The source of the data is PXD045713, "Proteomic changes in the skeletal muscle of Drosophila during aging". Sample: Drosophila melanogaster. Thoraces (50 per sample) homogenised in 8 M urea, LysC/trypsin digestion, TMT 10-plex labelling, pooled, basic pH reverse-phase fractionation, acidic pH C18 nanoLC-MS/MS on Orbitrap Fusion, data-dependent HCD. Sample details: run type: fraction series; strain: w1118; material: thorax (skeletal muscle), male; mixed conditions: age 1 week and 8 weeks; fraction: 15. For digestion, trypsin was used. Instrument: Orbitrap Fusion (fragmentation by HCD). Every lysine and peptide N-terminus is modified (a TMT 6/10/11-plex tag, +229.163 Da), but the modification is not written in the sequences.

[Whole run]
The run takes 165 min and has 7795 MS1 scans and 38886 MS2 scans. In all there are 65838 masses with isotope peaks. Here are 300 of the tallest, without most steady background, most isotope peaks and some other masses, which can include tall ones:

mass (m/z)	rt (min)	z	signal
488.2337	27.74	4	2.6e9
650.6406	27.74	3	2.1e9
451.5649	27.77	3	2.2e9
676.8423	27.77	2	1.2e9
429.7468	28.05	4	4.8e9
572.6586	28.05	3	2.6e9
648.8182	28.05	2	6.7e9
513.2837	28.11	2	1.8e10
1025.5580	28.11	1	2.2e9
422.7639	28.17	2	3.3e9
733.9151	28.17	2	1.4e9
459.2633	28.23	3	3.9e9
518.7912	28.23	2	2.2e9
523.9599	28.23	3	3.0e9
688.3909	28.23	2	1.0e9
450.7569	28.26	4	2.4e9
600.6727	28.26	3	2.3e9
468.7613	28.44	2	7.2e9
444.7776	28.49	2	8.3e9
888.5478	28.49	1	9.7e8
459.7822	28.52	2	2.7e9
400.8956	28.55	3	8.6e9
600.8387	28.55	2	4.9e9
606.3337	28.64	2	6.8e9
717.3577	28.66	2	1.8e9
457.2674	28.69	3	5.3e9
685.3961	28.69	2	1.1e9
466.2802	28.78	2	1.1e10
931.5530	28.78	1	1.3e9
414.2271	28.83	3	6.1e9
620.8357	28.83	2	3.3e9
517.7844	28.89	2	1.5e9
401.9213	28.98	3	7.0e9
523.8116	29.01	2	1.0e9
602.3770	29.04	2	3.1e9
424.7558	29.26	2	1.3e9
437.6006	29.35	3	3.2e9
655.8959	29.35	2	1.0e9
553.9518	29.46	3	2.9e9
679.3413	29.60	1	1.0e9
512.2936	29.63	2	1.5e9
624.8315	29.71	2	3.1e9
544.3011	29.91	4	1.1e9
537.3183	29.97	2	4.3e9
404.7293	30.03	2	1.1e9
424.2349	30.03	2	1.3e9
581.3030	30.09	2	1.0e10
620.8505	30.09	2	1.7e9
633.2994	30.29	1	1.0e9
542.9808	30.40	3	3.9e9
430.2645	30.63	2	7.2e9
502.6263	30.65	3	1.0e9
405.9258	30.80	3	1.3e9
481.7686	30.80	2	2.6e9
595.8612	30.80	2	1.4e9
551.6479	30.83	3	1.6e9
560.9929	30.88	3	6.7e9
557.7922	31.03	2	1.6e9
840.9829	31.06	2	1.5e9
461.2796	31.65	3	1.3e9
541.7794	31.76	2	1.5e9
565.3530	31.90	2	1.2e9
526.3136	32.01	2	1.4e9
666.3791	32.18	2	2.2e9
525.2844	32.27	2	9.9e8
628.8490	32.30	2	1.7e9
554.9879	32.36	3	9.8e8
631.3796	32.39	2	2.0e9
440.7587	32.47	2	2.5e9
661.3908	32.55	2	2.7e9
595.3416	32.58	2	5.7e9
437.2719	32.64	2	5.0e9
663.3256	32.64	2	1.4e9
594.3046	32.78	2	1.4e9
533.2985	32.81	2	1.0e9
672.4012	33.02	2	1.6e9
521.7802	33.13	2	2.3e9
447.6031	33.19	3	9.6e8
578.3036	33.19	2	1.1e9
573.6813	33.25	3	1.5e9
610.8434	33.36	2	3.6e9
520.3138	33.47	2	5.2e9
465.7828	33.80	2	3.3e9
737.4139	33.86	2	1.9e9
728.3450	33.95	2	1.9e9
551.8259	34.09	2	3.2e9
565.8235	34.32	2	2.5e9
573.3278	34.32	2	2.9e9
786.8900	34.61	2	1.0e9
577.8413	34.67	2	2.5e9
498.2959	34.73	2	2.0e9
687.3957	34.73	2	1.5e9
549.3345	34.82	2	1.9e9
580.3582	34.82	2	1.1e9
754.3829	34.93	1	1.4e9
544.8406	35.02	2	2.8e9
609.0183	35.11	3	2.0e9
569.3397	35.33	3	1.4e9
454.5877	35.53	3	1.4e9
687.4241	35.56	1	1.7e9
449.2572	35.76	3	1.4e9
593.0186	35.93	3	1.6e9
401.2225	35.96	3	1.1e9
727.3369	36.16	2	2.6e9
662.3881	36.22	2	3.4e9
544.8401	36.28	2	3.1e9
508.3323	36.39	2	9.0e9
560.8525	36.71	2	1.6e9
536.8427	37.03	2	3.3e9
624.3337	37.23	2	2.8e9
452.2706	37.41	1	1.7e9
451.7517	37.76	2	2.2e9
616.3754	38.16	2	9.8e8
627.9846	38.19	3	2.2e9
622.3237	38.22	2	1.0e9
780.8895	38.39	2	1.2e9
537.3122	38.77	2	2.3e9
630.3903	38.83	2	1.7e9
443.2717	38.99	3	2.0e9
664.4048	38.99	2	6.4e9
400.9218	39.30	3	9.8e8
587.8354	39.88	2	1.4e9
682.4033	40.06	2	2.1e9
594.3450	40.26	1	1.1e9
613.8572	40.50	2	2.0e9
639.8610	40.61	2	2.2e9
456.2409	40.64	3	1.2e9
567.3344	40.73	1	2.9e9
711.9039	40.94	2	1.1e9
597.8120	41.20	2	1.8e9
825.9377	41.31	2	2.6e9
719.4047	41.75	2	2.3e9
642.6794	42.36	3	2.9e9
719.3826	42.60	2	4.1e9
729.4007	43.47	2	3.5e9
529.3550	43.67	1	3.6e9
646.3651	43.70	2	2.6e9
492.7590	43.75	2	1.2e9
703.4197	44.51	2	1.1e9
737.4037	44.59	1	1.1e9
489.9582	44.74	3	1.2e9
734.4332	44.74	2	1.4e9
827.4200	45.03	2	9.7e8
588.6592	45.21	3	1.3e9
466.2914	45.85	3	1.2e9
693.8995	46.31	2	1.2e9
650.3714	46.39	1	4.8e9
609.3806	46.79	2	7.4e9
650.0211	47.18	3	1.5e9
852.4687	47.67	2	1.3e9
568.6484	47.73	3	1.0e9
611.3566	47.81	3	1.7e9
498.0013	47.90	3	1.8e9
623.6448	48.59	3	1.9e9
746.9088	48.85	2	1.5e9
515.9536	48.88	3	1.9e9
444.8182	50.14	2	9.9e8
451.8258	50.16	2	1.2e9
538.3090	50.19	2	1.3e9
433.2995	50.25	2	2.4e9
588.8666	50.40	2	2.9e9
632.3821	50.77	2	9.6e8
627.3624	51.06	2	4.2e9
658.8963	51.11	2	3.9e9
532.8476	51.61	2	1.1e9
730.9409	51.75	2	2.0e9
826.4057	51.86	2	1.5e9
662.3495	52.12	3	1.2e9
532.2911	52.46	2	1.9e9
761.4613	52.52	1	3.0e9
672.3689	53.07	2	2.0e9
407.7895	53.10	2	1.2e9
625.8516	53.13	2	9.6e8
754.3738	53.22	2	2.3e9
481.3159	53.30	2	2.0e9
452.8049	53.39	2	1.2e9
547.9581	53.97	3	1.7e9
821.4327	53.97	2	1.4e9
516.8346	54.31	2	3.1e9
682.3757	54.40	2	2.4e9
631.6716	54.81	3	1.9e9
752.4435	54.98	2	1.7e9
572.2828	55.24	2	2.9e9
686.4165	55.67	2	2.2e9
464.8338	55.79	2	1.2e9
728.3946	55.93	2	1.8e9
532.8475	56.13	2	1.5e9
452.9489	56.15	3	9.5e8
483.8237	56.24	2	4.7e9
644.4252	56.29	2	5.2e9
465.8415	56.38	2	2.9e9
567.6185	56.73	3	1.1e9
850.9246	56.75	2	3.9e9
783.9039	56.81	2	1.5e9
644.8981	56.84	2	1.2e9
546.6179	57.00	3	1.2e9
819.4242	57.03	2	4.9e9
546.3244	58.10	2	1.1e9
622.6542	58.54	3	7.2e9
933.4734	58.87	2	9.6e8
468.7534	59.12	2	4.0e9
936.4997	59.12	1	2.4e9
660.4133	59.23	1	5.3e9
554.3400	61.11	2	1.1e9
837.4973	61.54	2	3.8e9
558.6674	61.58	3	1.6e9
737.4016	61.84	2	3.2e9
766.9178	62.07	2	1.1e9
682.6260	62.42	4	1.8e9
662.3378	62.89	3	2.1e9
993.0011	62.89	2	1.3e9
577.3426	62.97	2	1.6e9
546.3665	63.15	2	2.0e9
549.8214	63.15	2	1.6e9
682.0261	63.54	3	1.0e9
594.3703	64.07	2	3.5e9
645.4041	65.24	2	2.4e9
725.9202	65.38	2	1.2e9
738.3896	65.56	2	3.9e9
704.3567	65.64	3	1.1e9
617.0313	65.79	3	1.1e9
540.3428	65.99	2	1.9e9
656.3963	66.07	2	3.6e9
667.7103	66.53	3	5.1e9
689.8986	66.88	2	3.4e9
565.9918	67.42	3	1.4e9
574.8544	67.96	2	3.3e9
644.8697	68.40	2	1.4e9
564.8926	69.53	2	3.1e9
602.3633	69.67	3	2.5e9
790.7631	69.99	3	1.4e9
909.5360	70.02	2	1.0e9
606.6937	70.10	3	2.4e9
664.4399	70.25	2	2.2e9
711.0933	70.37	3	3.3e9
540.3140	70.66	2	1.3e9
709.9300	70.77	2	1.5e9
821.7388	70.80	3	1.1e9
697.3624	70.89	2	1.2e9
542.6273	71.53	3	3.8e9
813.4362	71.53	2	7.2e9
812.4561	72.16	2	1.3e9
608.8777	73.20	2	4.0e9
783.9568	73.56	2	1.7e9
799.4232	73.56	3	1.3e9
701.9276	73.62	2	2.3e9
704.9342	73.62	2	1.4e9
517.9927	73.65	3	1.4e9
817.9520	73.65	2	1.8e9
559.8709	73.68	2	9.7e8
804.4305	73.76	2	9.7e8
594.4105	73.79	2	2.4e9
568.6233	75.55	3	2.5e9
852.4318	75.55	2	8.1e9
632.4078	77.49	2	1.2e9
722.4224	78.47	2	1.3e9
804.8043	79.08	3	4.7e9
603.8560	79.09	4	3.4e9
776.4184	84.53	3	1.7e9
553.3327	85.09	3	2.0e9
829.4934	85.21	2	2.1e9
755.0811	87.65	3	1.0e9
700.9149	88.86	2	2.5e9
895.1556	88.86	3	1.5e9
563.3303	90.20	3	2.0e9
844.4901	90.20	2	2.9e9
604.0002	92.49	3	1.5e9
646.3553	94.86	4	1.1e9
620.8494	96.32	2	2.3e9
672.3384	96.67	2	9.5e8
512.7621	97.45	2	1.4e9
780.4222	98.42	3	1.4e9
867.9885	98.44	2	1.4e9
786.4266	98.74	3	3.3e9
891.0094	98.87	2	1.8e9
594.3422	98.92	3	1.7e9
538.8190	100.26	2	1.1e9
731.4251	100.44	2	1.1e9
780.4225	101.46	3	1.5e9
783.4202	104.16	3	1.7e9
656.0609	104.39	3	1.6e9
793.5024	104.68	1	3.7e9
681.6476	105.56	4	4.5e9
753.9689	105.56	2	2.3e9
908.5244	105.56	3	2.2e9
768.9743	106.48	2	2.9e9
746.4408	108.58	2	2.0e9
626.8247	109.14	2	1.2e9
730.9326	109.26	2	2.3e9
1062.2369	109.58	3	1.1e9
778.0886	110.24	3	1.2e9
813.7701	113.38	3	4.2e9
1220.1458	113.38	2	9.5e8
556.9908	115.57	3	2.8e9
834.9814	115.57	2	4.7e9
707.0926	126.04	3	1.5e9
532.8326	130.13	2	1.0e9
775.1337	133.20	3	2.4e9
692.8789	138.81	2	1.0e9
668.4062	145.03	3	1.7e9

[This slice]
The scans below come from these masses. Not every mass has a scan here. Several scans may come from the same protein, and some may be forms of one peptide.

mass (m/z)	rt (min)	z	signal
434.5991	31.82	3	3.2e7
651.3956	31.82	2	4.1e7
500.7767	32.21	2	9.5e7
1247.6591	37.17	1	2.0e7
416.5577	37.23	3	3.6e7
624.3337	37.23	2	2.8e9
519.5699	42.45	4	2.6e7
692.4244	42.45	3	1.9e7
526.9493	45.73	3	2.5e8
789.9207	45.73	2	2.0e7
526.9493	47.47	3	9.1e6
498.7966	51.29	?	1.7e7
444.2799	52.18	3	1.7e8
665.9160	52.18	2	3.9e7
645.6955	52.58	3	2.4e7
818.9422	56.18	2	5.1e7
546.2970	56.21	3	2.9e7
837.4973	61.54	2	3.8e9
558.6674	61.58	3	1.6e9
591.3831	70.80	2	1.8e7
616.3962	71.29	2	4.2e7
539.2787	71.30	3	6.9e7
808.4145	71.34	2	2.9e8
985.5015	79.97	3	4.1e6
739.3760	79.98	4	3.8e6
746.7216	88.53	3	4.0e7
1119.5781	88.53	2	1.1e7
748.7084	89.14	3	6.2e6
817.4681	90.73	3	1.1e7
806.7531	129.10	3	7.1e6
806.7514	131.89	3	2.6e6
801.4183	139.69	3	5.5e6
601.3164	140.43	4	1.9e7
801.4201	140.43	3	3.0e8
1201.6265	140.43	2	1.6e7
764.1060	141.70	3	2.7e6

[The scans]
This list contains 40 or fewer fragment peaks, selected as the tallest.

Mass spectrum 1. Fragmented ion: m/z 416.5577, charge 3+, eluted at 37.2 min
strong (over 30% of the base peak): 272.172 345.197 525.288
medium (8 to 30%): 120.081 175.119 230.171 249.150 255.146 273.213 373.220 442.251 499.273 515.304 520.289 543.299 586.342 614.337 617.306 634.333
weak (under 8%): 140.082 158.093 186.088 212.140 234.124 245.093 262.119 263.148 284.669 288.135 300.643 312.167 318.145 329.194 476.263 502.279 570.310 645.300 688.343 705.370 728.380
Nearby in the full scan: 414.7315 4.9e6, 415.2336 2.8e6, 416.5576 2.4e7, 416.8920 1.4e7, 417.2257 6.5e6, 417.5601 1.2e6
Candidates, best first: {"DPTANFTPR": "99%"}
Labelled peaks: {"b1": 345.197, "y2": 272.172, "b3-H2O": 525.288, "y2-NH3": 255.146, "b3": 543.299, "y1": 175.119, "immonium F": 120.081, "b2": 442.251, "a3": 515.304, "y4": 520.289, "y5": 634.333, "y3": 373.220, "b4": 614.337, "intact tag": 230.171, "a4": 586.342, "y5-NH3": 617.306, "b5": 728.380, "y6-NH3": 688.343, "y1-NH3": 158.093, "internal-NF-CO": 234.124, "y4-H2O": 502.279, "y6": 705.370, "internal-AN": 186.088, "internal-NF": 262.119}

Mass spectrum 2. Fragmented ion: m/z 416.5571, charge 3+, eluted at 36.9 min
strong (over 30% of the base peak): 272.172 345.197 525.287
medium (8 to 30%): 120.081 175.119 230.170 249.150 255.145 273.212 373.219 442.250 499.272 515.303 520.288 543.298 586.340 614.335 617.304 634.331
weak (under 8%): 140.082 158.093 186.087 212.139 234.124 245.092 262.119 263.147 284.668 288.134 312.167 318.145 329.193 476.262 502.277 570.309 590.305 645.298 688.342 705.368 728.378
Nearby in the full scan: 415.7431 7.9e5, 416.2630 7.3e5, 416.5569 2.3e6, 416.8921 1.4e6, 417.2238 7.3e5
The same precursor as scan 1 and at about the same time. The peaks in common include scan 1's b4, b5, y1, y2, y3, y4, y5 and y6.
Candidates, best first: {"DPTANFTPR": "99%"}
Labelled peaks: {"b1": 345.197, "b3-H2O": 525.287, "y2": 272.172, "y2-NH3": 255.145, "b3": 543.298, "y1": 175.119, "immonium F": 120.081, "b2": 442.250, "y4": 520.288, "a3": 515.303, "y5": 634.331, "intact tag": 230.170, "y3": 373.219, "b4": 614.335, "a4": 586.340, "y5-NH3": 617.304, "b5": 728.378, "y6-NH3": 688.342, "y1-NH3": 158.093, "internal-NF-CO": 234.124, "y6": 705.368, "y4-H2O": 502.277, "internal-AN": 186.087, "internal-NF": 262.119}

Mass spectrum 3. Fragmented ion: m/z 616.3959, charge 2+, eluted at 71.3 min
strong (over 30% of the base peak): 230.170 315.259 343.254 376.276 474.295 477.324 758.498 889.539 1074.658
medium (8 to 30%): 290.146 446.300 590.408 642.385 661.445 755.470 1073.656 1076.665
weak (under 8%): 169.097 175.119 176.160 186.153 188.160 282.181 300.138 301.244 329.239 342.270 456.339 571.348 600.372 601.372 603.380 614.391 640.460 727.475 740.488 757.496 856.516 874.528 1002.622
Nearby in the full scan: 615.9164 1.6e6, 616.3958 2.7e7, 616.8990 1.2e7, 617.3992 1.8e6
Candidates, best first: {"LMPAITK": "99%"}
Labelled peaks: {"y5": 758.498, "intact tag": 230.170, "b1": 343.254, "b2": 474.295, "y2": 477.324, "a1": 315.259, "y6": 889.539, "y1": 376.276, "y3": 590.408, "b4": 642.385, "a2": 446.300, "y4": 661.445, "b5": 755.470, "a5": 727.475, "internal-PA": 169.097, "internal-MPA": 300.138, "a4": 614.391, "b6": 856.516, "internal-PAI": 282.181, "b3": 571.348, "y5-H2O": 740.488}

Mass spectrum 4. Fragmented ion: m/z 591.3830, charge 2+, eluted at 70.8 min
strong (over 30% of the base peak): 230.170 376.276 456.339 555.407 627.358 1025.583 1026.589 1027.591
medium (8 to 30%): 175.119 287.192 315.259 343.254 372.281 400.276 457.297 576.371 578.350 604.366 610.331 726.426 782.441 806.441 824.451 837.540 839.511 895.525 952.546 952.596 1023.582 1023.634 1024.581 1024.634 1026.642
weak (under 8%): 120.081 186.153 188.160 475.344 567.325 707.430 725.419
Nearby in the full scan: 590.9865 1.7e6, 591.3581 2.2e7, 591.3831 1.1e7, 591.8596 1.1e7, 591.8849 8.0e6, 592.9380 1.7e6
Candidates, best first: {"ILVPGAGLGR": "99%"}
Labelled peaks: {"intact tag": 230.170, "y7": 627.358, "b2": 456.339, "b3": 555.407, "y9": 839.511, "b1": 343.254, "a1": 315.259, "y8": 726.426, "y1": 175.119, "y7-NH3": 610.331, "b7": 837.540}

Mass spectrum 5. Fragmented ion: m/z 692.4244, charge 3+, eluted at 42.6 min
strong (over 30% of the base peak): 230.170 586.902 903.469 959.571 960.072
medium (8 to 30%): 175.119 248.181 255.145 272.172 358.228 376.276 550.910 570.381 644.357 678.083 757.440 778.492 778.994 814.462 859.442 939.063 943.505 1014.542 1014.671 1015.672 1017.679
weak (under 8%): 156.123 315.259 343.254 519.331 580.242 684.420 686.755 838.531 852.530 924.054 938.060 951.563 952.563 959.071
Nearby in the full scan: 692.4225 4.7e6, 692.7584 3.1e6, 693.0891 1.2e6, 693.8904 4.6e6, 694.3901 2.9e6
Candidates, best first: {"IKKDPTANFTPR": "90%"}
Labelled peaks: {"b4²⁺": 586.902, "y8": 903.469, "intact tag": 230.170, "y1": 175.119, "b8²⁺ iso1": 778.994, "y2-NH3": 255.145, "b8²⁺": 778.492, "y2": 272.172, "b1": 343.254, "precursor-NH3³⁺": 686.755, "a1": 315.259}

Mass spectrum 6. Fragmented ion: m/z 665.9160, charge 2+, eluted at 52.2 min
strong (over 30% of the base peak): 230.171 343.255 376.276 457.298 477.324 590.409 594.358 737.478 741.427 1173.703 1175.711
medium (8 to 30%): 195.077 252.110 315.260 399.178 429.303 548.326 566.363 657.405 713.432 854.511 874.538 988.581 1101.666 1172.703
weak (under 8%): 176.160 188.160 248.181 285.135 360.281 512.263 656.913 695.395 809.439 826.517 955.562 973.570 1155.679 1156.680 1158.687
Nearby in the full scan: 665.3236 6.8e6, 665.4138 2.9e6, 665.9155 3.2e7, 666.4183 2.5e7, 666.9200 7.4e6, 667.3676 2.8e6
Candidates, best first: {"LNHFITK": "99%"}
Labelled peaks: {"intact tag": 230.171, "y2": 477.324, "y4": 737.478, "y3": 590.409, "b3": 594.358, "b2": 457.298, "y1": 376.276, "b4": 741.427, "b1": 343.255, "a3": 566.363, "a1": 315.260, "y5": 874.538, "precursor-NH3²⁺": 657.405, "y6": 988.581, "b5": 854.511, "a4": 713.432, "internal-NH": 252.110, "internal-NHF": 399.178, "a2": 429.303, "b6": 955.562, "precursor-H2O²⁺": 656.913, "internal-NHFI": 512.263, "internal-HF": 285.135, "a5": 826.517}

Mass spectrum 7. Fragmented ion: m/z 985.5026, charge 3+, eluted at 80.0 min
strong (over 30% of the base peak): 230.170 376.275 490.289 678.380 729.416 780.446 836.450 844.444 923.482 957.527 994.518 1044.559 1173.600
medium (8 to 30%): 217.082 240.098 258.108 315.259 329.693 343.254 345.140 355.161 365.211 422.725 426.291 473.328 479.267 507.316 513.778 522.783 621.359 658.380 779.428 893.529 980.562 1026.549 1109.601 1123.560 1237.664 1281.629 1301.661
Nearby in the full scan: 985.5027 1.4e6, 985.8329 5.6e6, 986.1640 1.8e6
Candidates, best first: {"IM(+15.99)PAADLSEQISTAGTEASGTGNMK": "99%"}
Labelled peaks: {"b6": 844.444, "intact tag": 230.170, "y1": 376.275, "b2": 490.289, "y6": 836.450, "b7": 957.527, "y7": 923.482, "y4": 678.380, "y8": 994.518, "b6-CH4SO": 780.446, "b9": 1173.600, "b8": 1044.559, "b5": 729.416, "y2": 507.316, "y11": 1281.629, "b10": 1301.661, "b1": 343.254, "b4": 658.380, "y5": 779.428, "y3": 621.359, "internal-SE": 217.082, "y9": 1123.560, "b7-CH4SO": 893.529, "b10-CH4SO": 1237.664, "b9-CH4SO": 1109.601, "internal-PAAD": 355.161, "a1": 315.259, "b8-H2O": 1026.549, "internal-SEQ": 345.140, "b2-CH4SO": 426.291, "b8-CH4SO": 980.562, "internal-EQ-H2O": 240.098, "internal-EQ": 258.108}

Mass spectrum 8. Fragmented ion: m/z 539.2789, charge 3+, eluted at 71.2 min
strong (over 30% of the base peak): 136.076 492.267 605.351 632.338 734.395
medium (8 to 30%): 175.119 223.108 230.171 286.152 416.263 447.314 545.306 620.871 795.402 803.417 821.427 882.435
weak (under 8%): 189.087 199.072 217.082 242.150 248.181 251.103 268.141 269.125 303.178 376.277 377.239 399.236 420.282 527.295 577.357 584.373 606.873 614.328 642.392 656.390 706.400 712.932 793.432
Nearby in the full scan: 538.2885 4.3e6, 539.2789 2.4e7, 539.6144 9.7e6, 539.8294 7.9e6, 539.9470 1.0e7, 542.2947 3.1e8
Candidates, best first: {"FDIESYSELQR": "99%"}
Labelled peaks: {"b2": 492.267, "y5": 632.338, "immonium Y": 136.076, "b3": 605.351, "b4": 734.395, "y3": 416.263, "b5-H2O": 803.417, "y7": 882.435, "y4": 545.306, "b5": 821.427, "internal-SY-CO": 223.108, "y1": 175.119, "y6": 795.402, "intact tag": 230.171, "y2-NH3": 286.152, "y2": 303.178, "a3": 577.357, "a4": 706.400, "b1": 377.239, "internal-ES": 217.082, "a5": 793.432, "y3-NH3": 399.236, "internal-LQ": 242.150, "internal-ES-CO": 189.087, "internal-SY": 251.103, "internal-ES-H2O": 199.072, "y5-H2O": 614.328, "y4-H2O": 527.295}

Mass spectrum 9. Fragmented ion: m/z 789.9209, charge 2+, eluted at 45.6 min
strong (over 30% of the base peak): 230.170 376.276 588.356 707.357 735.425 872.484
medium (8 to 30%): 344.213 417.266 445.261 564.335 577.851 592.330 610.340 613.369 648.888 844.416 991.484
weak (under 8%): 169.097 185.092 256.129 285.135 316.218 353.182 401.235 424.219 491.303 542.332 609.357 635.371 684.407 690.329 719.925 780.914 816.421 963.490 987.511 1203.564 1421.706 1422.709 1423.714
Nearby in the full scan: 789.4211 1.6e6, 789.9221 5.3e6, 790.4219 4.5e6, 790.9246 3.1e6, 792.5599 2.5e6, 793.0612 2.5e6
Candidates, best first: {"NTFDHFPDK": "99%"}
Labelled peaks: {"b4": 707.357, "y3": 588.356, "y1": 376.276, "intact tag": 230.170, "y5": 872.484, "y4": 735.425, "b5": 844.416, "b1": 344.213, "b2": 445.261, "b3": 592.330, "b6": 991.484, "a2": 417.266, "a3": 564.335, "y6": 987.511, "a6": 963.490, "a1": 316.218, "y2": 491.303, "b4-NH3": 690.329, "a5": 816.421, "internal-HF": 285.135, "b8": 1203.564, "precursor-H2O²⁺": 780.914}

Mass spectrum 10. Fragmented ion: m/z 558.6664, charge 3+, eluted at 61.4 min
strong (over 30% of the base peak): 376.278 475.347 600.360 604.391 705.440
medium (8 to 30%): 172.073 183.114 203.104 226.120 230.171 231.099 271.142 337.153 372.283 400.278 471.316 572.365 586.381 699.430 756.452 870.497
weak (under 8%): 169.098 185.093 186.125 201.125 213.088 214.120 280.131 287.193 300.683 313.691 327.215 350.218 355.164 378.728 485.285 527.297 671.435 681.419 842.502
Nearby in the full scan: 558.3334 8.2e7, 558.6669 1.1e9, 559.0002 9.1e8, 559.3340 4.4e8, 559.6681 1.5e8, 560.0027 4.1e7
Candidates, best first: {"GIAEVGNVTEVK": "99%"}
Labelled peaks: {"y1": 376.278, "b4": 600.360, "y2": 475.347, "y4": 705.440, "y3": 604.391, "b7": 870.497, "intact tag": 230.171, "b3": 471.316, "b6": 756.452, "b5": 699.430, "b2": 400.278, "internal-TE-CO": 203.104, "internal-TE": 231.099, "internal-VT-H2O": 183.114, "internal-GN": 172.073, "a4": 572.365, "internal-VGN": 271.142, "y3-H2O": 586.381, "a2": 372.283, "internal-VT": 201.125, "b1": 287.193, "internal-NV-CO": 186.125, "a7": 842.502, "a5": 671.435, "b5-H2O": 681.419, "internal-NV": 214.120, "internal-TE-H2O": 213.088}

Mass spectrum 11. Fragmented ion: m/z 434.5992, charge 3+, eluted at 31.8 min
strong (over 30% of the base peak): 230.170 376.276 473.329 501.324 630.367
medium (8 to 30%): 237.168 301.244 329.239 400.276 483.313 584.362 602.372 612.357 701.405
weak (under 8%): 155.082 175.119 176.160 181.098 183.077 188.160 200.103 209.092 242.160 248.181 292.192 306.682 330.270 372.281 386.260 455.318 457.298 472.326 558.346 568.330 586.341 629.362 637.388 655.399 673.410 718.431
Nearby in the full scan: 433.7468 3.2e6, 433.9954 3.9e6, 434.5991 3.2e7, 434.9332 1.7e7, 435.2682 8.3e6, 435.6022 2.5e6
Candidates, best first: {"VATEAQPK": "99%"}
Labelled peaks: {"y2": 473.329, "b4": 630.367, "y1": 376.276, "b3": 501.324, "intact tag": 230.170, "b2": 400.276, "b3-H2O": 483.313, "a4": 602.372, "b1": 329.239, "b5": 701.405, "y2²⁺": 237.168, "y3-NH3": 584.362, "a1": 301.244, "b4-H2O": 612.357, "a5": 673.410, "internal-AQ": 200.103, "y4-NH3": 655.399, "a2": 372.281, "y2-H2O": 455.318}

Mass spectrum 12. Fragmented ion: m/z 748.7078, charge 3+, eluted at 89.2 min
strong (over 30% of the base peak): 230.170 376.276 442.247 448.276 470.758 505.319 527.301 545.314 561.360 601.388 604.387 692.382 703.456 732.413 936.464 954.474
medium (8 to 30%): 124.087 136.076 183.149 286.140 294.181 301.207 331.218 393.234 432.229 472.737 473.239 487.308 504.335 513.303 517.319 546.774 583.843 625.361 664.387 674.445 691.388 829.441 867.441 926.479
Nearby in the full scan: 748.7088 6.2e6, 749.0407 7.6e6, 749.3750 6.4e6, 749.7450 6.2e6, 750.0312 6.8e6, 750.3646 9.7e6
Candidates, best first: {"DSLFHDFYEMEPQK": "99%"}
Labelled peaks: {"intact tag": 230.170, "y1": 376.276, "y3": 601.388, "b4": 692.382, "b3-H2O": 527.301, "b3": 545.314, "b6²⁺ iso1": 473.239, "b6²⁺": 472.737, "immonium Y": 136.076, "b2": 432.229, "a4": 664.387, "a3": 517.319, "y2": 504.335, "b5": 829.441, "y2-NH3": 487.308}

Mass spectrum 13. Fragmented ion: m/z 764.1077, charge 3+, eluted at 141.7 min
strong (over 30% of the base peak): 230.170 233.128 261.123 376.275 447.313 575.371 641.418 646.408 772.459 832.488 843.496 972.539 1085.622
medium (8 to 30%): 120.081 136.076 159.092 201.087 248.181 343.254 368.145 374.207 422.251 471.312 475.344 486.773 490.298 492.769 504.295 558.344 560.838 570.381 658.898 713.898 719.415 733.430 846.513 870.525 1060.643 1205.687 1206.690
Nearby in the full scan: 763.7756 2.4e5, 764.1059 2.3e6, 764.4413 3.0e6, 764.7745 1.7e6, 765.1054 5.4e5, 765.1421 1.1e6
Candidates, best first: {"LQVAMAELPYIWAQAK": "99%"}
Labelled peaks: {"b7": 972.539, "y1": 376.275, "y4": 646.408, "intact tag": 230.170, "b4": 641.418, "y3": 575.371, "y2": 447.313, "b8": 1085.622, "y5": 832.488, "b5": 772.459, "internal-PY-CO": 233.128, "internal-PY": 261.123, "b6": 843.496, "b3": 570.381, "b2": 471.312, "immonium W": 159.092, "b1": 343.254, "internal-LPY": 374.207, "y3-NH3": 558.344, "y8 iso1": 1206.690, "internal-AE": 201.087, "y8": 1205.687, "immonium Y": 136.076}

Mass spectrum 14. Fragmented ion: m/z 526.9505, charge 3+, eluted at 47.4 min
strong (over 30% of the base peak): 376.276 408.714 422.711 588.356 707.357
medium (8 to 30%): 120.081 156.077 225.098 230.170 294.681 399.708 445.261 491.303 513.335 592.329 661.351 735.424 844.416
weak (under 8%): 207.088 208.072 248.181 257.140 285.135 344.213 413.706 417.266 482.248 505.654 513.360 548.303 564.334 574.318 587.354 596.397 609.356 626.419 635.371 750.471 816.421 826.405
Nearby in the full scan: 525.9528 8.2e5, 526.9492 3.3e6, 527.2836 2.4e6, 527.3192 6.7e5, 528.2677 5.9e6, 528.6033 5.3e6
The same neutral mass as scan 9, at another charge, but 2 min later. Recurring here: scan 9's b2, b3, b4, b5, y1, y2, y3 and y4.
Candidates, best first: {"NTFDHFPDK": "99%"}
Labelled peaks: {"y3": 588.356, "b4": 707.357, "y1": 376.276, "b5²⁺": 422.711, "intact tag": 230.170, "y2": 491.303, "immonium F": 120.081, "b3": 592.329, "b2": 445.261, "y3²⁺": 294.681, "y4": 735.424, "b5": 844.416, "b1": 344.213, "b5-H2O": 826.405, "b5-H2O²⁺": 413.706, "a3": 564.334, "a2": 417.266, "internal-HF-CO": 257.140, "a5": 816.421, "internal-HF": 285.135, "b3-H2O": 574.318}

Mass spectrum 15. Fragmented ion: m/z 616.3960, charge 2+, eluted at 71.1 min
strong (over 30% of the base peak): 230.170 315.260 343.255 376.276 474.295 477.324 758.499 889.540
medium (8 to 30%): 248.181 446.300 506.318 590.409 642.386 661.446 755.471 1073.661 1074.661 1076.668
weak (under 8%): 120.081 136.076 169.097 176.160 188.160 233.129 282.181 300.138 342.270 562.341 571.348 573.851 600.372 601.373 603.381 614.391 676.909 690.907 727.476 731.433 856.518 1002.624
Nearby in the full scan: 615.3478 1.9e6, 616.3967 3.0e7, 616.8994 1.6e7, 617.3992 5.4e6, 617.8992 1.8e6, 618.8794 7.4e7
Same precursor as scan 3 and at about the same time. The peaks in common include that scan's b5, b6, y1, y2, y3, y4, y5 and y6.
Candidates, best first: {"LMPAITK": "99%"}
Labelled peaks: {"b1": 343.255, "y5": 758.499, "intact tag": 230.170, "b2": 474.295, "a1": 315.260, "y2": 477.324, "y6": 889.540, "y1": 376.276, "y3": 590.409, "b4": 642.386, "a2": 446.300, "y4": 661.446, "b5": 755.471, "a5": 727.476, "internal-PA": 169.097, "internal-MPA": 300.138, "a4": 614.391, "b6": 856.518, "internal-PAI": 282.181, "b3": 571.348}

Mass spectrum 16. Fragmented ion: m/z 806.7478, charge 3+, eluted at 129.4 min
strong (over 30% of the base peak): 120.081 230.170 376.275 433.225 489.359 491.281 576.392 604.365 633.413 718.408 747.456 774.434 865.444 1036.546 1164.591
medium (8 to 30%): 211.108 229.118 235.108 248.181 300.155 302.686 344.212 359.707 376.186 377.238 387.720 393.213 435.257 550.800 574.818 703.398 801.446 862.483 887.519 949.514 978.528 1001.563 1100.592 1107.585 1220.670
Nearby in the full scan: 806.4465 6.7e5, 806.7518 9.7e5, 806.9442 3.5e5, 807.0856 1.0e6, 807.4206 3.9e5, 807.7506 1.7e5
Candidates, best first: {"NFINM(+15.99)LADFASSDNGSLK": "99%"}
Labelled peaks: {"y1": 376.275, "intact tag": 230.170, "b4": 718.408, "b5": 865.444, "immonium F": 120.081, "y2": 489.359, "b3": 604.365, "y4": 633.413, "y8": 1036.546, "b2": 491.281, "y5": 747.456, "b8": 1164.591, "y3": 576.392, "b8-CH4SO": 1100.592, "y7": 949.514, "y6": 862.483, "b5-CH4SO": 801.446, "y9": 1107.585, "b6": 978.528, "b1": 344.212, "internal-LAD": 300.155}

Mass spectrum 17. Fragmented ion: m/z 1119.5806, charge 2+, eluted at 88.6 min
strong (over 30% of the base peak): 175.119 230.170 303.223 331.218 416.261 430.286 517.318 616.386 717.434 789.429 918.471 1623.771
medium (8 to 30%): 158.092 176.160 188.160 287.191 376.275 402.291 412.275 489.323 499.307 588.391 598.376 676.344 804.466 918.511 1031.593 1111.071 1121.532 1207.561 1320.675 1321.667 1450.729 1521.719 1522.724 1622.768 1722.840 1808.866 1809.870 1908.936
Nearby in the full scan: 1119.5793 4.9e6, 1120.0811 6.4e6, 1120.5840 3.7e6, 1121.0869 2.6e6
Candidates, best first: {"TVSVTSNLSSDELMEQLR": "99%"}
Labelled peaks: {"intact tag": 230.170, "b1": 331.218, "b3": 517.318, "y7": 918.471, "b2": 430.286, "y1": 175.119, "b4": 616.386, "y3": 416.261, "b5": 717.434, "y14 iso1": 1623.771, "a1": 303.223, "y6": 789.429, "y16 iso1": 1809.870, "a2": 402.291, "a4": 588.391, "y10": 1207.561, "b8": 1031.593, "b7": 918.511, "precursor-NH3²⁺": 1111.071, "y14": 1622.768, "y13 iso1": 1522.724, "y13": 1521.719, "b3-H2O": 499.307, "b4-H2O": 598.376, "b6": 804.466, "y16": 1808.866, "a3": 489.323, "y1-NH3": 158.092, "b11": 1320.675, "b2-H2O": 412.275, "y5": 676.344}

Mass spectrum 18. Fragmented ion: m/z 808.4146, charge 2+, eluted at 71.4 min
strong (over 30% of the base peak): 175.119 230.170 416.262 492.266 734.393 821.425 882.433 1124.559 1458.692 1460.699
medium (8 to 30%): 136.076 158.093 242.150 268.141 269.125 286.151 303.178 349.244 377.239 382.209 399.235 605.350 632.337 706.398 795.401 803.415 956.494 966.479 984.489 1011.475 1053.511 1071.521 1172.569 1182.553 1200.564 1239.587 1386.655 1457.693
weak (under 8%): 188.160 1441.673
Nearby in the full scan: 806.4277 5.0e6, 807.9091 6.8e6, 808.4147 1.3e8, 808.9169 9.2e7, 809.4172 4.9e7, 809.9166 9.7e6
The same neutral mass as scan 8, in a different charge state and at about the same time. The peaks in common include scan 8's b4, b5, y1, y2, y3, y5, y6 and y7.
Candidates, best first: {"FDIESYSELQR": "99%"}
Labelled peaks: {"b2": 492.266, "intact tag": 230.170, "y9": 1124.559, "y1": 175.119, "b4": 734.393, "b5": 821.425, "y7": 882.433, "y3": 416.262, "b8": 1200.564, "b3": 605.350, "y10": 1239.587, "b1": 377.239, "y8": 1011.475, "a1": 349.244, "b7": 1071.521, "y2-NH3": 286.151, "immonium Y": 136.076, "b5-H2O": 803.415, "b6": 984.489, "b7-H2O": 1053.511, "b8-H2O": 1182.553, "a8": 1172.569, "a6": 956.494, "y6": 795.401, "y2": 303.178, "y5": 632.337, "y3-NH3": 399.235, "b6-H2O": 966.479, "internal-LQ": 242.150, "a4": 706.398, "y1-NH3": 158.093}

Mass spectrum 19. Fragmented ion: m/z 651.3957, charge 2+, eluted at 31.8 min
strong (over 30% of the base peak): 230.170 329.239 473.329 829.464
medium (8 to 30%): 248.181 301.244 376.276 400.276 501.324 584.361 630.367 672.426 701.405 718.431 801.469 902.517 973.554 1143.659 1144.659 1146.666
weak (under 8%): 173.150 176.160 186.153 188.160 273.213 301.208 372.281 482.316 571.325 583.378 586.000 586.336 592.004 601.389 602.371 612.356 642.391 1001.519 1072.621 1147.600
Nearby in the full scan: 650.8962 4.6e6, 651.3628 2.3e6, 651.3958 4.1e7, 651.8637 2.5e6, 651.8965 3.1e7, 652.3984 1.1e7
The same neutral mass as scan 11, in a different charge state and at about the same time. Shared peaks include that scan's b1, b2, b3, b4, b5, y1 and y2.
Candidates, best first: {"VATEAQPK": "99%"}
Labelled peaks: {"y2": 473.329, "intact tag": 230.170, "b6": 829.464, "b1": 329.239, "b4": 630.367, "b5": 701.405, "a1": 301.244, "b2": 400.276, "y7": 973.554, "y5": 801.469, "y4": 672.426, "y1": 376.276, "b3": 501.324, "y6": 902.517, "y3-NH3": 584.361, "y3": 601.389, "a4": 602.371, "precursor-H2O²⁺": 642.391, "y3-H2O": 583.378, "a2": 372.281, "b4-H2O": 612.356}

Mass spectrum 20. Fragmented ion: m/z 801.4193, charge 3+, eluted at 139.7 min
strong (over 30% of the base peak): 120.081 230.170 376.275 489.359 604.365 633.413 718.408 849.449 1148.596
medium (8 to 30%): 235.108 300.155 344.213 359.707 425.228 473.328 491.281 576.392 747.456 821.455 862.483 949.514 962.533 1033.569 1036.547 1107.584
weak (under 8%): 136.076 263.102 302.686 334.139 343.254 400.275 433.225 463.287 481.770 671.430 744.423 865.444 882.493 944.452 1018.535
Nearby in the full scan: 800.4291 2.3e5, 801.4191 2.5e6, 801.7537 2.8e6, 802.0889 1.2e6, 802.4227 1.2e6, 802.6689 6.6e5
Compared with scan 16, this peptide measures about 15.99 Da lighter. Shared peaks include that scan's y2, y3, y4, y5, y6, y7, y8 and y9. Moved by the same mass: that scan's b5 to 849.449, b6 to 962.533, b8 to 1148.596.
Candidates, best first: {"NFINMLADFASSDNGSLK": "99%"}
Labelled peaks: {"b4": 718.408, "b5": 849.449, "y1": 376.275, "b8": 1148.596, "intact tag": 230.170, "y2": 489.359, "immonium F": 120.081, "y4": 633.413, "b3": 604.365, "b2": 491.281, "y6": 862.483, "y5": 747.456, "y8": 1036.547, "b6": 962.533, "y7": 949.514, "y3": 576.392, "b1": 344.213, "a5": 821.455, "internal-DF-CO": 235.108, "b7": 1033.569, "internal-LAD": 300.155, "y9": 1107.584, "a2": 463.287, "y8-H2O": 1018.535, "internal-DF": 263.102, "internal-ADF": 334.139}

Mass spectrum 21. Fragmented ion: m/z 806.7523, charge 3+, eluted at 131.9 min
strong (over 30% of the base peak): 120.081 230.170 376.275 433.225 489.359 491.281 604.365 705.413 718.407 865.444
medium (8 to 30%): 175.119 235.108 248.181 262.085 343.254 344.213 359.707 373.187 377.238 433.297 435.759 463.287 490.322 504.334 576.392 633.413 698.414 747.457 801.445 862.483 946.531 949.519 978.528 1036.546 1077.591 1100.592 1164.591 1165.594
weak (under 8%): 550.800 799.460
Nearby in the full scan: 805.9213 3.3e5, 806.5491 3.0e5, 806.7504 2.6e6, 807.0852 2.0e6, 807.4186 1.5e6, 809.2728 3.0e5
Same precursor as scan 16, but 2 min later. Shared peaks include scan 16's y1, y2, y3, y4, y5, y6, y7 and y8.
Candidates, best first: {"NFINM(+15.99)LADFASSDNGSLK": "99%"}
Labelled peaks: {"y1": 376.275, "intact tag": 230.170, "b4": 718.407, "y2": 489.359, "immonium F": 120.081, "b5": 865.444, "b3": 604.365, "b2": 491.281, "y4": 633.413, "y3": 576.392, "y5": 747.457, "b8 iso1": 1165.594, "b8-CH4SO": 1100.592, "y8": 1036.546, "b8": 1164.591, "b1": 344.213, "b5-CH4SO": 801.445, "y7": 949.519, "y6": 862.483, "a2": 463.287, "internal-NM(+15.99)": 262.085, "b6": 978.528}

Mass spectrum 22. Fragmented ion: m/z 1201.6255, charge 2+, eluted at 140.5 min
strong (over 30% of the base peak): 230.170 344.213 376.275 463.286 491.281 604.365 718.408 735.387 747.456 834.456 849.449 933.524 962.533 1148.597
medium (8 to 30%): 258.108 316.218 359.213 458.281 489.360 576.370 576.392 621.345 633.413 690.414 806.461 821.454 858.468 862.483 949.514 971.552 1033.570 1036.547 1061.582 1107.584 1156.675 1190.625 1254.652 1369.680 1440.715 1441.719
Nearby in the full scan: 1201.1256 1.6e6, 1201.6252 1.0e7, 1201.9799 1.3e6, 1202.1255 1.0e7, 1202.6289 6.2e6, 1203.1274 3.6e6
Same neutral mass as scan 20, in a different charge state. Shared peaks include that scan's y2, y3, y4, y5, y6, y7, y8 and y9.
Candidates, best first: {"NFINMLADFASSDNGSLK": "99%"}
Labelled peaks: {"intact tag": 230.170, "b2": 491.281, "b4": 718.408, "b1": 344.213, "y1": 376.275, "b5": 849.449, "a2": 463.286, "y5": 747.456, "b3": 604.365, "b6": 962.533, "b8": 1148.597, "y2": 489.360, "y8": 1036.547, "y4": 633.413, "y10": 1254.652, "a5": 821.454, "y7": 949.514, "a3": 576.370, "a1": 316.218, "y9": 1107.584, "y3": 576.392, "b7": 1033.570, "y12 iso1": 1441.719, "y12": 1440.715, "y6": 862.483, "y11": 1369.680, "a4": 690.414}

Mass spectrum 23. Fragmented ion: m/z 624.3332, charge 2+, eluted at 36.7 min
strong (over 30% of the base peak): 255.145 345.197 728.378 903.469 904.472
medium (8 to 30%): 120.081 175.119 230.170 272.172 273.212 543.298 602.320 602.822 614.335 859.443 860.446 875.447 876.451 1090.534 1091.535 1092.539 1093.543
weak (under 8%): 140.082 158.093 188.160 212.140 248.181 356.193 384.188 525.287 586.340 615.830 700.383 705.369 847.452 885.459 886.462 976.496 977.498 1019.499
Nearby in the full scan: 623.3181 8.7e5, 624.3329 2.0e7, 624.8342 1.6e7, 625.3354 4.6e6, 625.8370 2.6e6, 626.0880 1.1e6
Same neutral mass as scan 1, in a different charge state and at about the same time. Recurring here: scan 1's b1, b3, b4, b5, y1, y2 and y6.
Candidates, best first: {"DPTANFTPR": "99%"}
Labelled peaks: {"y8": 903.469, "b1": 345.197, "b5": 728.378, "y2-NH3": 255.145, "intact tag": 230.170, "immonium F": 120.081, "y2": 272.172, "b4": 614.335, "y1": 175.119, "b6 iso1": 876.451, "b3": 543.298, "b6": 875.447, "a6": 847.452, "internal-PTAN": 384.188, "y1-NH3": 158.093, "y8-H2O": 885.459, "y3-NH3": 356.193, "b7": 976.496, "a5": 700.383, "y6": 705.369, "b3-H2O": 525.287, "a4": 586.340}

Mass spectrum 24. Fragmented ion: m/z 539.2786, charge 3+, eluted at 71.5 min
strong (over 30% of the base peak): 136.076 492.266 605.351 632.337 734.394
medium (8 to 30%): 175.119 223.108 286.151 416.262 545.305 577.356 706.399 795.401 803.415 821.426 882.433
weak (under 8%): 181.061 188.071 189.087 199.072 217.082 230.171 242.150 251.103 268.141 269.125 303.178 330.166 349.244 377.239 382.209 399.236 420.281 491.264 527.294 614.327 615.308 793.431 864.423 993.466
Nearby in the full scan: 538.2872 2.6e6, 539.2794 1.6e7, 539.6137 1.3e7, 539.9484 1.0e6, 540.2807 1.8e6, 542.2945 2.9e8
Same neutral mass as scan 18, at another charge and at about the same time. The peaks in common include that scan's b4, b5, y1, y2, y3, y5, y6 and y7.
Candidates, best first: {"FDIESYSELQR": "99%"}
Labelled peaks: {"b2": 492.266, "y5": 632.337, "immonium Y": 136.076, "b3": 605.351, "b4": 734.394, "y3": 416.262, "b5-H2O": 803.415, "y7": 882.433, "b5": 821.426, "y4": 545.305, "internal-SY-CO": 223.108, "y1": 175.119, "y6": 795.401, "y2-NH3": 286.151, "a4": 706.399, "a3": 577.356, "y2": 303.178, "b1": 377.239, "internal-ES": 217.082, "intact tag": 230.171, "a5": 793.431, "y3-NH3": 399.236, "internal-ES-CO": 189.087, "internal-SY": 251.103, "internal-LQ": 242.150, "y5-H2O": 614.327, "internal-ES-H2O": 199.072, "y7-H2O": 864.423, "y4-H2O": 527.294, "a1": 349.244, "y5-NH3": 615.308, "internal-IES": 330.166, "y8-H2O": 993.466}

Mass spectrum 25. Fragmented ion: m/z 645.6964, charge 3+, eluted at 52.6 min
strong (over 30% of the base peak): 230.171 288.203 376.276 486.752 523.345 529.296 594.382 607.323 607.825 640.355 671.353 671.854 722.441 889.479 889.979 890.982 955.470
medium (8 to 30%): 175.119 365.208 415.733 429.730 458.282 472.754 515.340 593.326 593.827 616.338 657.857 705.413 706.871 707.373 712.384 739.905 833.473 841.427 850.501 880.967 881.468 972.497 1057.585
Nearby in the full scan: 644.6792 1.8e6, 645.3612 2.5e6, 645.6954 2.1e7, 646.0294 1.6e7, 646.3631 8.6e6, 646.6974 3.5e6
Candidates, best first: {"LDRDENIQQAFK": "99%"}
Labelled peaks: {"intact tag": 230.171, "y2": 523.345, "y1": 376.276, "y3": 594.382, "b8²⁺ iso1": 607.825, "y4": 722.441, "b9²⁺ iso1": 671.854, "b6²⁺": 486.752, "b8²⁺": 607.323, "b6-NH3": 955.470, "b9²⁺": 671.353, "b2": 458.282, "b4-NH3": 712.384, "b4²⁺": 365.208, "b5-NH3": 841.427, "b10²⁺ iso1": 707.373, "y5": 850.501, "b6": 972.497, "y5-NH3": 833.473, "y4-NH3": 705.413, "b5²⁺": 429.730, "b10²⁺": 706.871}

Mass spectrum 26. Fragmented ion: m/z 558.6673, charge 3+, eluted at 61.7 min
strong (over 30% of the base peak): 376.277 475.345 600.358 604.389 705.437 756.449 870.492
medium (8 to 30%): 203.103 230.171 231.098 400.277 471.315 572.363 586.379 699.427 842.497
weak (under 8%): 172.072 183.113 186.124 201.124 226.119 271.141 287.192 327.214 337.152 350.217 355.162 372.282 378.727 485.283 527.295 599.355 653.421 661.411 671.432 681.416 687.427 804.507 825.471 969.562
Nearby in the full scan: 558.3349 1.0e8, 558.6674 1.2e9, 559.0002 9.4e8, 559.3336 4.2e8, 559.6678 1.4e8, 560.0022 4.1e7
The same precursor as scan 10 and at about the same time. Shared peaks include scan 10's b4, b5, b6, b7, y1, y2, y3 and y4.
Candidates, best first: {"GIAEVGNVTEVK": "99%"}
Labelled peaks: {"b4": 600.358, "y2": 475.345, "y1": 376.277, "y4": 705.437, "b7": 870.492, "y3": 604.389, "b6": 756.449, "b5": 699.427, "b3": 471.315, "intact tag": 230.171, "b2": 400.277, "a4": 572.363, "a7": 842.497, "internal-TE": 231.098, "y3-H2O": 586.379, "internal-TE-CO": 203.103, "internal-VT-H2O": 183.113, "internal-GN": 172.072, "a5": 671.432, "a2": 372.282, "internal-VGN": 271.141, "b1": 287.192, "internal-VT": 201.124, "y5": 804.507, "b5-H2O": 681.416, "y4-H2O": 687.427, "b8": 969.562}

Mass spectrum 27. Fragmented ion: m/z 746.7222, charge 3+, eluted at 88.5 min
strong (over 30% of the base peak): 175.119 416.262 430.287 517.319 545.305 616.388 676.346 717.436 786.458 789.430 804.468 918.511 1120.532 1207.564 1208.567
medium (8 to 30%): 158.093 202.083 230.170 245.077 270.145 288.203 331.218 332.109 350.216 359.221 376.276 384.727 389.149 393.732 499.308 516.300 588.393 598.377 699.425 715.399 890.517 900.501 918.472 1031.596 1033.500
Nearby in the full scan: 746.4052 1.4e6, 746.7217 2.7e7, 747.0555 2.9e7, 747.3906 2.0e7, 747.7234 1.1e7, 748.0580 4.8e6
The same neutral mass as scan 17, in a different charge state and at about the same time. The peaks in common include scan 17's b7, b8, y1, y3, y5, y6, y7 and y10.
Candidates, best first: {"TVSVTSNLSSDELMEQLR": "99%"}
Labelled peaks: {"b4": 616.388, "b3": 517.319, "b7": 918.511, "b5": 717.436, "y5": 676.346, "y10 iso1": 1208.567, "y10": 1207.564, "b6-H2O": 786.458, "y6": 789.430, "y1": 175.119, "y4": 545.305, "b6": 804.468, "y9": 1120.532, "b2": 430.287, "y3": 416.262, "intact tag": 230.170, "b3-H2O": 499.308, "y7": 918.472, "b4-H2O": 598.377, "y8": 1033.500, "b5-H2O": 699.425, "a4": 588.393, "b1": 331.218, "b7-H2O": 900.501, "y2": 288.203, "a7": 890.517, "internal-SN": 202.083, "internal-DE": 245.077, "b8": 1031.596, "internal-SDE": 332.109, "internal-MEQ": 389.149, "y1-NH3": 158.093}

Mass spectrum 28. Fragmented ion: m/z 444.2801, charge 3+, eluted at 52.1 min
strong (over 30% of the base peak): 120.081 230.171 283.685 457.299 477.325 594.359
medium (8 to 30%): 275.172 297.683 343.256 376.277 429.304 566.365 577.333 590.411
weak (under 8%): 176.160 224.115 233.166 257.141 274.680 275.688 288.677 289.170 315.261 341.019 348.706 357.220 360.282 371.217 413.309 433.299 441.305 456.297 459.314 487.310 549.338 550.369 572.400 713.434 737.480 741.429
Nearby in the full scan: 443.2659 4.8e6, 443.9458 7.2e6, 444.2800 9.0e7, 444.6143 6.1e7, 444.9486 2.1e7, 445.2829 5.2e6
Same neutral mass as scan 6, at another charge and at about the same time. Recurring here: scan 6's b1, b2, b3, b4, y1, y2, y3 and y4.
Candidates, best first: {"LNHFITK": "99%"}
Labelled peaks: {"b2": 457.299, "y2": 477.325, "immonium F": 120.081, "b3": 594.359, "intact tag": 230.171, "y3": 590.411, "b3²⁺": 297.683, "a3": 566.365, "y1": 376.277, "b1": 343.256, "a2": 429.304, "b3-NH3": 577.333, "a1": 315.261, "y4": 737.480, "b3-NH3²⁺": 289.170, "b4²⁺": 371.217, "b4": 741.429, "y2-H2O": 459.314, "b3-H2O²⁺": 288.677, "y3-H2O": 572.400, "a4": 713.434}

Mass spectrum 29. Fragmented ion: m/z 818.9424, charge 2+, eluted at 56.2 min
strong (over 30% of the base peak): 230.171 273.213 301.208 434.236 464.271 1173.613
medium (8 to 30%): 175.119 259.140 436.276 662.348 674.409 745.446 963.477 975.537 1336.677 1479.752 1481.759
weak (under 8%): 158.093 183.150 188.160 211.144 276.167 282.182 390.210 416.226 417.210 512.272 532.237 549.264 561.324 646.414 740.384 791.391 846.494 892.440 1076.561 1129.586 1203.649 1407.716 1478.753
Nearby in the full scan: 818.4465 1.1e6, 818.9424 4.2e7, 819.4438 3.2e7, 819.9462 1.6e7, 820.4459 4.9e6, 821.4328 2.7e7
Candidates, best first: {"AYPIATEIDGTTR": "99%"}
Labelled peaks: {"y4": 434.236, "b1": 301.208, "b2": 464.271, "intact tag": 230.171, "y11": 1173.613, "a1": 273.213, "a2": 436.276, "y1": 175.119, "b4": 674.409, "y9": 963.477, "b5": 745.446, "y6": 662.348, "b7": 975.537, "y2-NH3": 259.140, "y12": 1336.677, "internal-PI-CO": 183.150, "y8": 892.440, "a4": 646.414, "b9": 1203.649, "y4-H2O": 416.226, "b3": 561.324, "b6": 846.494, "internal-PIATE": 512.272, "internal-PIA": 282.182, "y10": 1076.561, "y4-NH3": 417.210, "internal-PI": 211.144, "y5": 549.264, "y1-NH3": 158.093, "y2": 276.167, "y5-NH3": 532.237, "y7": 791.391}

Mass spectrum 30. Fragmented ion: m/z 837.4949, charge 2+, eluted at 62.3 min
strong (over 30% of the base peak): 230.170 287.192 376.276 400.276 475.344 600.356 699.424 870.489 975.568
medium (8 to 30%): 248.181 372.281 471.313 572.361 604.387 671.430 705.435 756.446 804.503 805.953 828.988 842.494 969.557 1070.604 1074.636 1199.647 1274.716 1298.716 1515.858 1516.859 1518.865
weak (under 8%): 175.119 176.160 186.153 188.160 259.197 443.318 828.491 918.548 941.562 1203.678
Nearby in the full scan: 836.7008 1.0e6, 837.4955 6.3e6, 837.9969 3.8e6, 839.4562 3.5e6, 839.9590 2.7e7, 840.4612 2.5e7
The same neutral mass as scan 10, in a different charge state. Shared peaks include scan 10's b4, b5, b6, b7, y1, y2, y3 and y4.
Candidates, best first: {"GIAEVGNVTEVK": "99%"}
Labelled peaks: {"intact tag": 230.170, "b4": 600.356, "y1": 376.276, "b7": 870.489, "y2": 475.344, "y7": 975.568, "b2": 400.276, "b1": 287.192, "b5": 699.424, "y4": 705.435, "b3": 471.313, "a2": 372.281, "b8": 969.557, "b10": 1199.647, "y3": 604.387, "a4": 572.361, "b6": 756.446, "y8": 1074.636, "y10": 1274.716, "a5": 671.430, "y5": 804.503, "b9": 1070.604, "precursor-NH3²⁺": 828.988, "b11": 1298.716, "a7": 842.494, "y9": 1203.678, "a8": 941.562, "y6": 918.548, "precursor-H2O²⁺": 828.491, "a3": 443.318, "a1": 259.197}

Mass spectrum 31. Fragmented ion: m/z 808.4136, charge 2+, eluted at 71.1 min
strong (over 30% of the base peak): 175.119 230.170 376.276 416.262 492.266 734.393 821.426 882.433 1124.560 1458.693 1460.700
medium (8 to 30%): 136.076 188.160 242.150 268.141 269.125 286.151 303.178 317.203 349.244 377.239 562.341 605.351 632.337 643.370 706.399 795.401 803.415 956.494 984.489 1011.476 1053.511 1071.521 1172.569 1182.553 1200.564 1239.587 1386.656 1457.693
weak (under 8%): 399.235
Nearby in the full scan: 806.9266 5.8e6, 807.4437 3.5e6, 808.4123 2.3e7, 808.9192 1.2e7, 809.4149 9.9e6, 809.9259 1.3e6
The same neutral mass as scan 24, at another charge and at about the same time. The peaks in common include scan 24's b4, b5, y1, y2, y3, y5, y6 and y7.
Candidates, best first: {"FDIESYSELQR": "99%"}
Labelled peaks: {"b2": 492.266, "intact tag": 230.170, "y9": 1124.560, "y1": 175.119, "b4": 734.393, "b5": 821.426, "y7": 882.433, "y3": 416.262, "b8": 1200.564, "b3": 605.351, "y10": 1239.587, "b1": 377.239, "a1": 349.244, "b7": 1071.521, "y2-NH3": 286.151, "immonium Y": 136.076, "y8": 1011.476, "b5-H2O": 803.415, "b6": 984.489, "b7-H2O": 1053.511, "a6": 956.494, "b8-H2O": 1182.553, "y5": 632.337, "a8": 1172.569, "y6": 795.401, "y2": 303.178, "a4": 706.399, "internal-LQ": 242.150, "y3-NH3": 399.235}

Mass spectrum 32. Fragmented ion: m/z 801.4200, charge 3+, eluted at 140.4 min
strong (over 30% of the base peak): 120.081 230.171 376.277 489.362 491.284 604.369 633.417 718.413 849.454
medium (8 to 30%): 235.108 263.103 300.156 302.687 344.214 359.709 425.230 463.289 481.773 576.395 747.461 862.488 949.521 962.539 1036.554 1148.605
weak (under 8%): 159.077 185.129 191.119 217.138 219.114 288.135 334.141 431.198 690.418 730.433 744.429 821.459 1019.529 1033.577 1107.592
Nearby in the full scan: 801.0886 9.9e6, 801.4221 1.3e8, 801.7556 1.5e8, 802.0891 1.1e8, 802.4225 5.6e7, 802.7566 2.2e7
Same neutral mass as scan 22, in a different charge state and at about the same time. Recurring here: that scan's y2, y3, y4, y5, y6, y7, y8 and y9.
Candidates, best first: {"NFINMLADFASSDNGSLK": "99%"}
Labelled peaks: {"b4": 718.413, "y1": 376.277, "immonium F": 120.081, "b5": 849.454, "y2": 489.362, "b2": 491.284, "intact tag": 230.171, "y4": 633.417, "b3": 604.369, "y5": 747.461, "b8": 1148.605, "y3": 576.395, "b1": 344.214, "internal-DF-CO": 235.108, "internal-LAD": 300.156, "y8": 1036.554, "b6": 962.539, "y6": 862.488, "a2": 463.289, "y7": 949.521, "internal-DF": 263.103, "a5": 821.459, "internal-ADF": 334.141, "b7": 1033.577, "internal-FA": 219.114, "y5-NH3": 730.433, "y9": 1107.592, "internal-FA-CO": 191.119, "internal-AS": 159.077, "y8-NH3": 1019.529, "internal-LA": 185.129, "internal-MLAD": 431.198, "a4": 690.418}

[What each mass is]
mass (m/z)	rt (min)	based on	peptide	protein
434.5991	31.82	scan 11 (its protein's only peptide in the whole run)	VATEAQPK	FI09332p (B5RJQ1) (rests on one peptide)
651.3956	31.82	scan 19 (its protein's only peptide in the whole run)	VATEAQPK	FI09332p (B5RJQ1) (rests on one peptide)
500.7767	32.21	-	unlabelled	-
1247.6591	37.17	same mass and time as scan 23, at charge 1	DPTANFTPR	Glyp
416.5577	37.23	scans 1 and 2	DPTANFTPR	Glyp
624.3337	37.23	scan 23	DPTANFTPR	Glyp
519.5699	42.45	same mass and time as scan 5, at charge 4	IKKDPTANFTPR	Glyp
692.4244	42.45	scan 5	IKKDPTANFTPR	Glyp
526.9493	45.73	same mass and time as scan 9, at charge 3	NTFDHFPDK	Glyp
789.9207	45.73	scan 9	NTFDHFPDK	Glyp
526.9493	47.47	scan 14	NTFDHFPDK	Glyp
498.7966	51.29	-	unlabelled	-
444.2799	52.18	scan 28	LNHFITK	Nuclear protein MDM1 (A8JQV3)
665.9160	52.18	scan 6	LNHFITK	Nuclear protein MDM1 (A8JQV3)
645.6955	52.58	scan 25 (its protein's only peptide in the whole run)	LDRDENIQQAFK	Timmdc1 (rests on one peptide)
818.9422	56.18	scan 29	AYPIATEIDGTTR	Nuclear protein MDM1 (A8JQV3)
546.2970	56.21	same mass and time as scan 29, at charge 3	AYPIATEIDGTTR	Nuclear protein MDM1 (A8JQV3)
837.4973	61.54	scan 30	GIAEVGNVTEVK	Glyp
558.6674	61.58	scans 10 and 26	GIAEVGNVTEVK	Glyp
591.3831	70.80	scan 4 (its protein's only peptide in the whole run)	ILVPGAGLGR	unmet (rests on one peptide)
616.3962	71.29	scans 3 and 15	LMPAITK	Nuclear protein MDM1 (A8JQV3)
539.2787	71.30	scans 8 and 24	FDIESYSELQR	Est-6
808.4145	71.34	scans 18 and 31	FDIESYSELQR	Est-6
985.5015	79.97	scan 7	IM(+15.99)PAADLSEQISTAGTEASGTGNMK	Glyp
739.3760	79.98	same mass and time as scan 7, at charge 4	IM(+15.99)PAADLSEQISTAGTEASGTGNMK	Glyp
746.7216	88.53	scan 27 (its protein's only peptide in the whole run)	TVSVTSNLSSDELMEQLR	Atox1 (rests on one peptide)
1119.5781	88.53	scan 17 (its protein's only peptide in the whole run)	TVSVTSNLSSDELMEQLR	Atox1 (rests on one peptide)
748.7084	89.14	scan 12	DSLFHDFYEMEPQK	Glyp
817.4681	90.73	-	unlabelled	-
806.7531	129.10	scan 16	NFINM(+15.99)LADFASSDNGSLK	Est-6
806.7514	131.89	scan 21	NFINM(+15.99)LADFASSDNGSLK	Est-6
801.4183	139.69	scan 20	NFINMLADFASSDNGSLK	Est-6
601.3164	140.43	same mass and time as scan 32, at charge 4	NFINMLADFASSDNGSLK	Est-6
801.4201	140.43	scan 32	NFINMLADFASSDNGSLK	Est-6
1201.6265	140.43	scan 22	NFINMLADFASSDNGSLK	Est-6
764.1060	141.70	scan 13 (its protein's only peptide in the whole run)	LQVAMAELPYIWAQAK	RE67480p (Q8SYD1) (rests on one peptide)

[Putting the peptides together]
- Scans 1, 2, 5, 7, 9, 10, 12, 14, 23, 26 and 30: 6 peptides of Glycogen phosphorylase (Glyp, Q9XTL9). These scans cover residues 18-29, 325-333, 466-479, 591-602 and 657-681 of its 844 residues.
- Scans 3, 6, 15, 28 and 29: 3 peptides of Nuclear protein MDM1 (Dmel\CG17816, A8JQV3). These scans cover residues 123-135, 292-298 and 477-483 of its 882 residues.
- Scans 8, 16, 18, 20, 21, 22, 24, 31 and 32: 2 peptides of Esterase-6 (Est-6, P08171). These scans cover residues 401-411 and 493-510 of its 544 residues.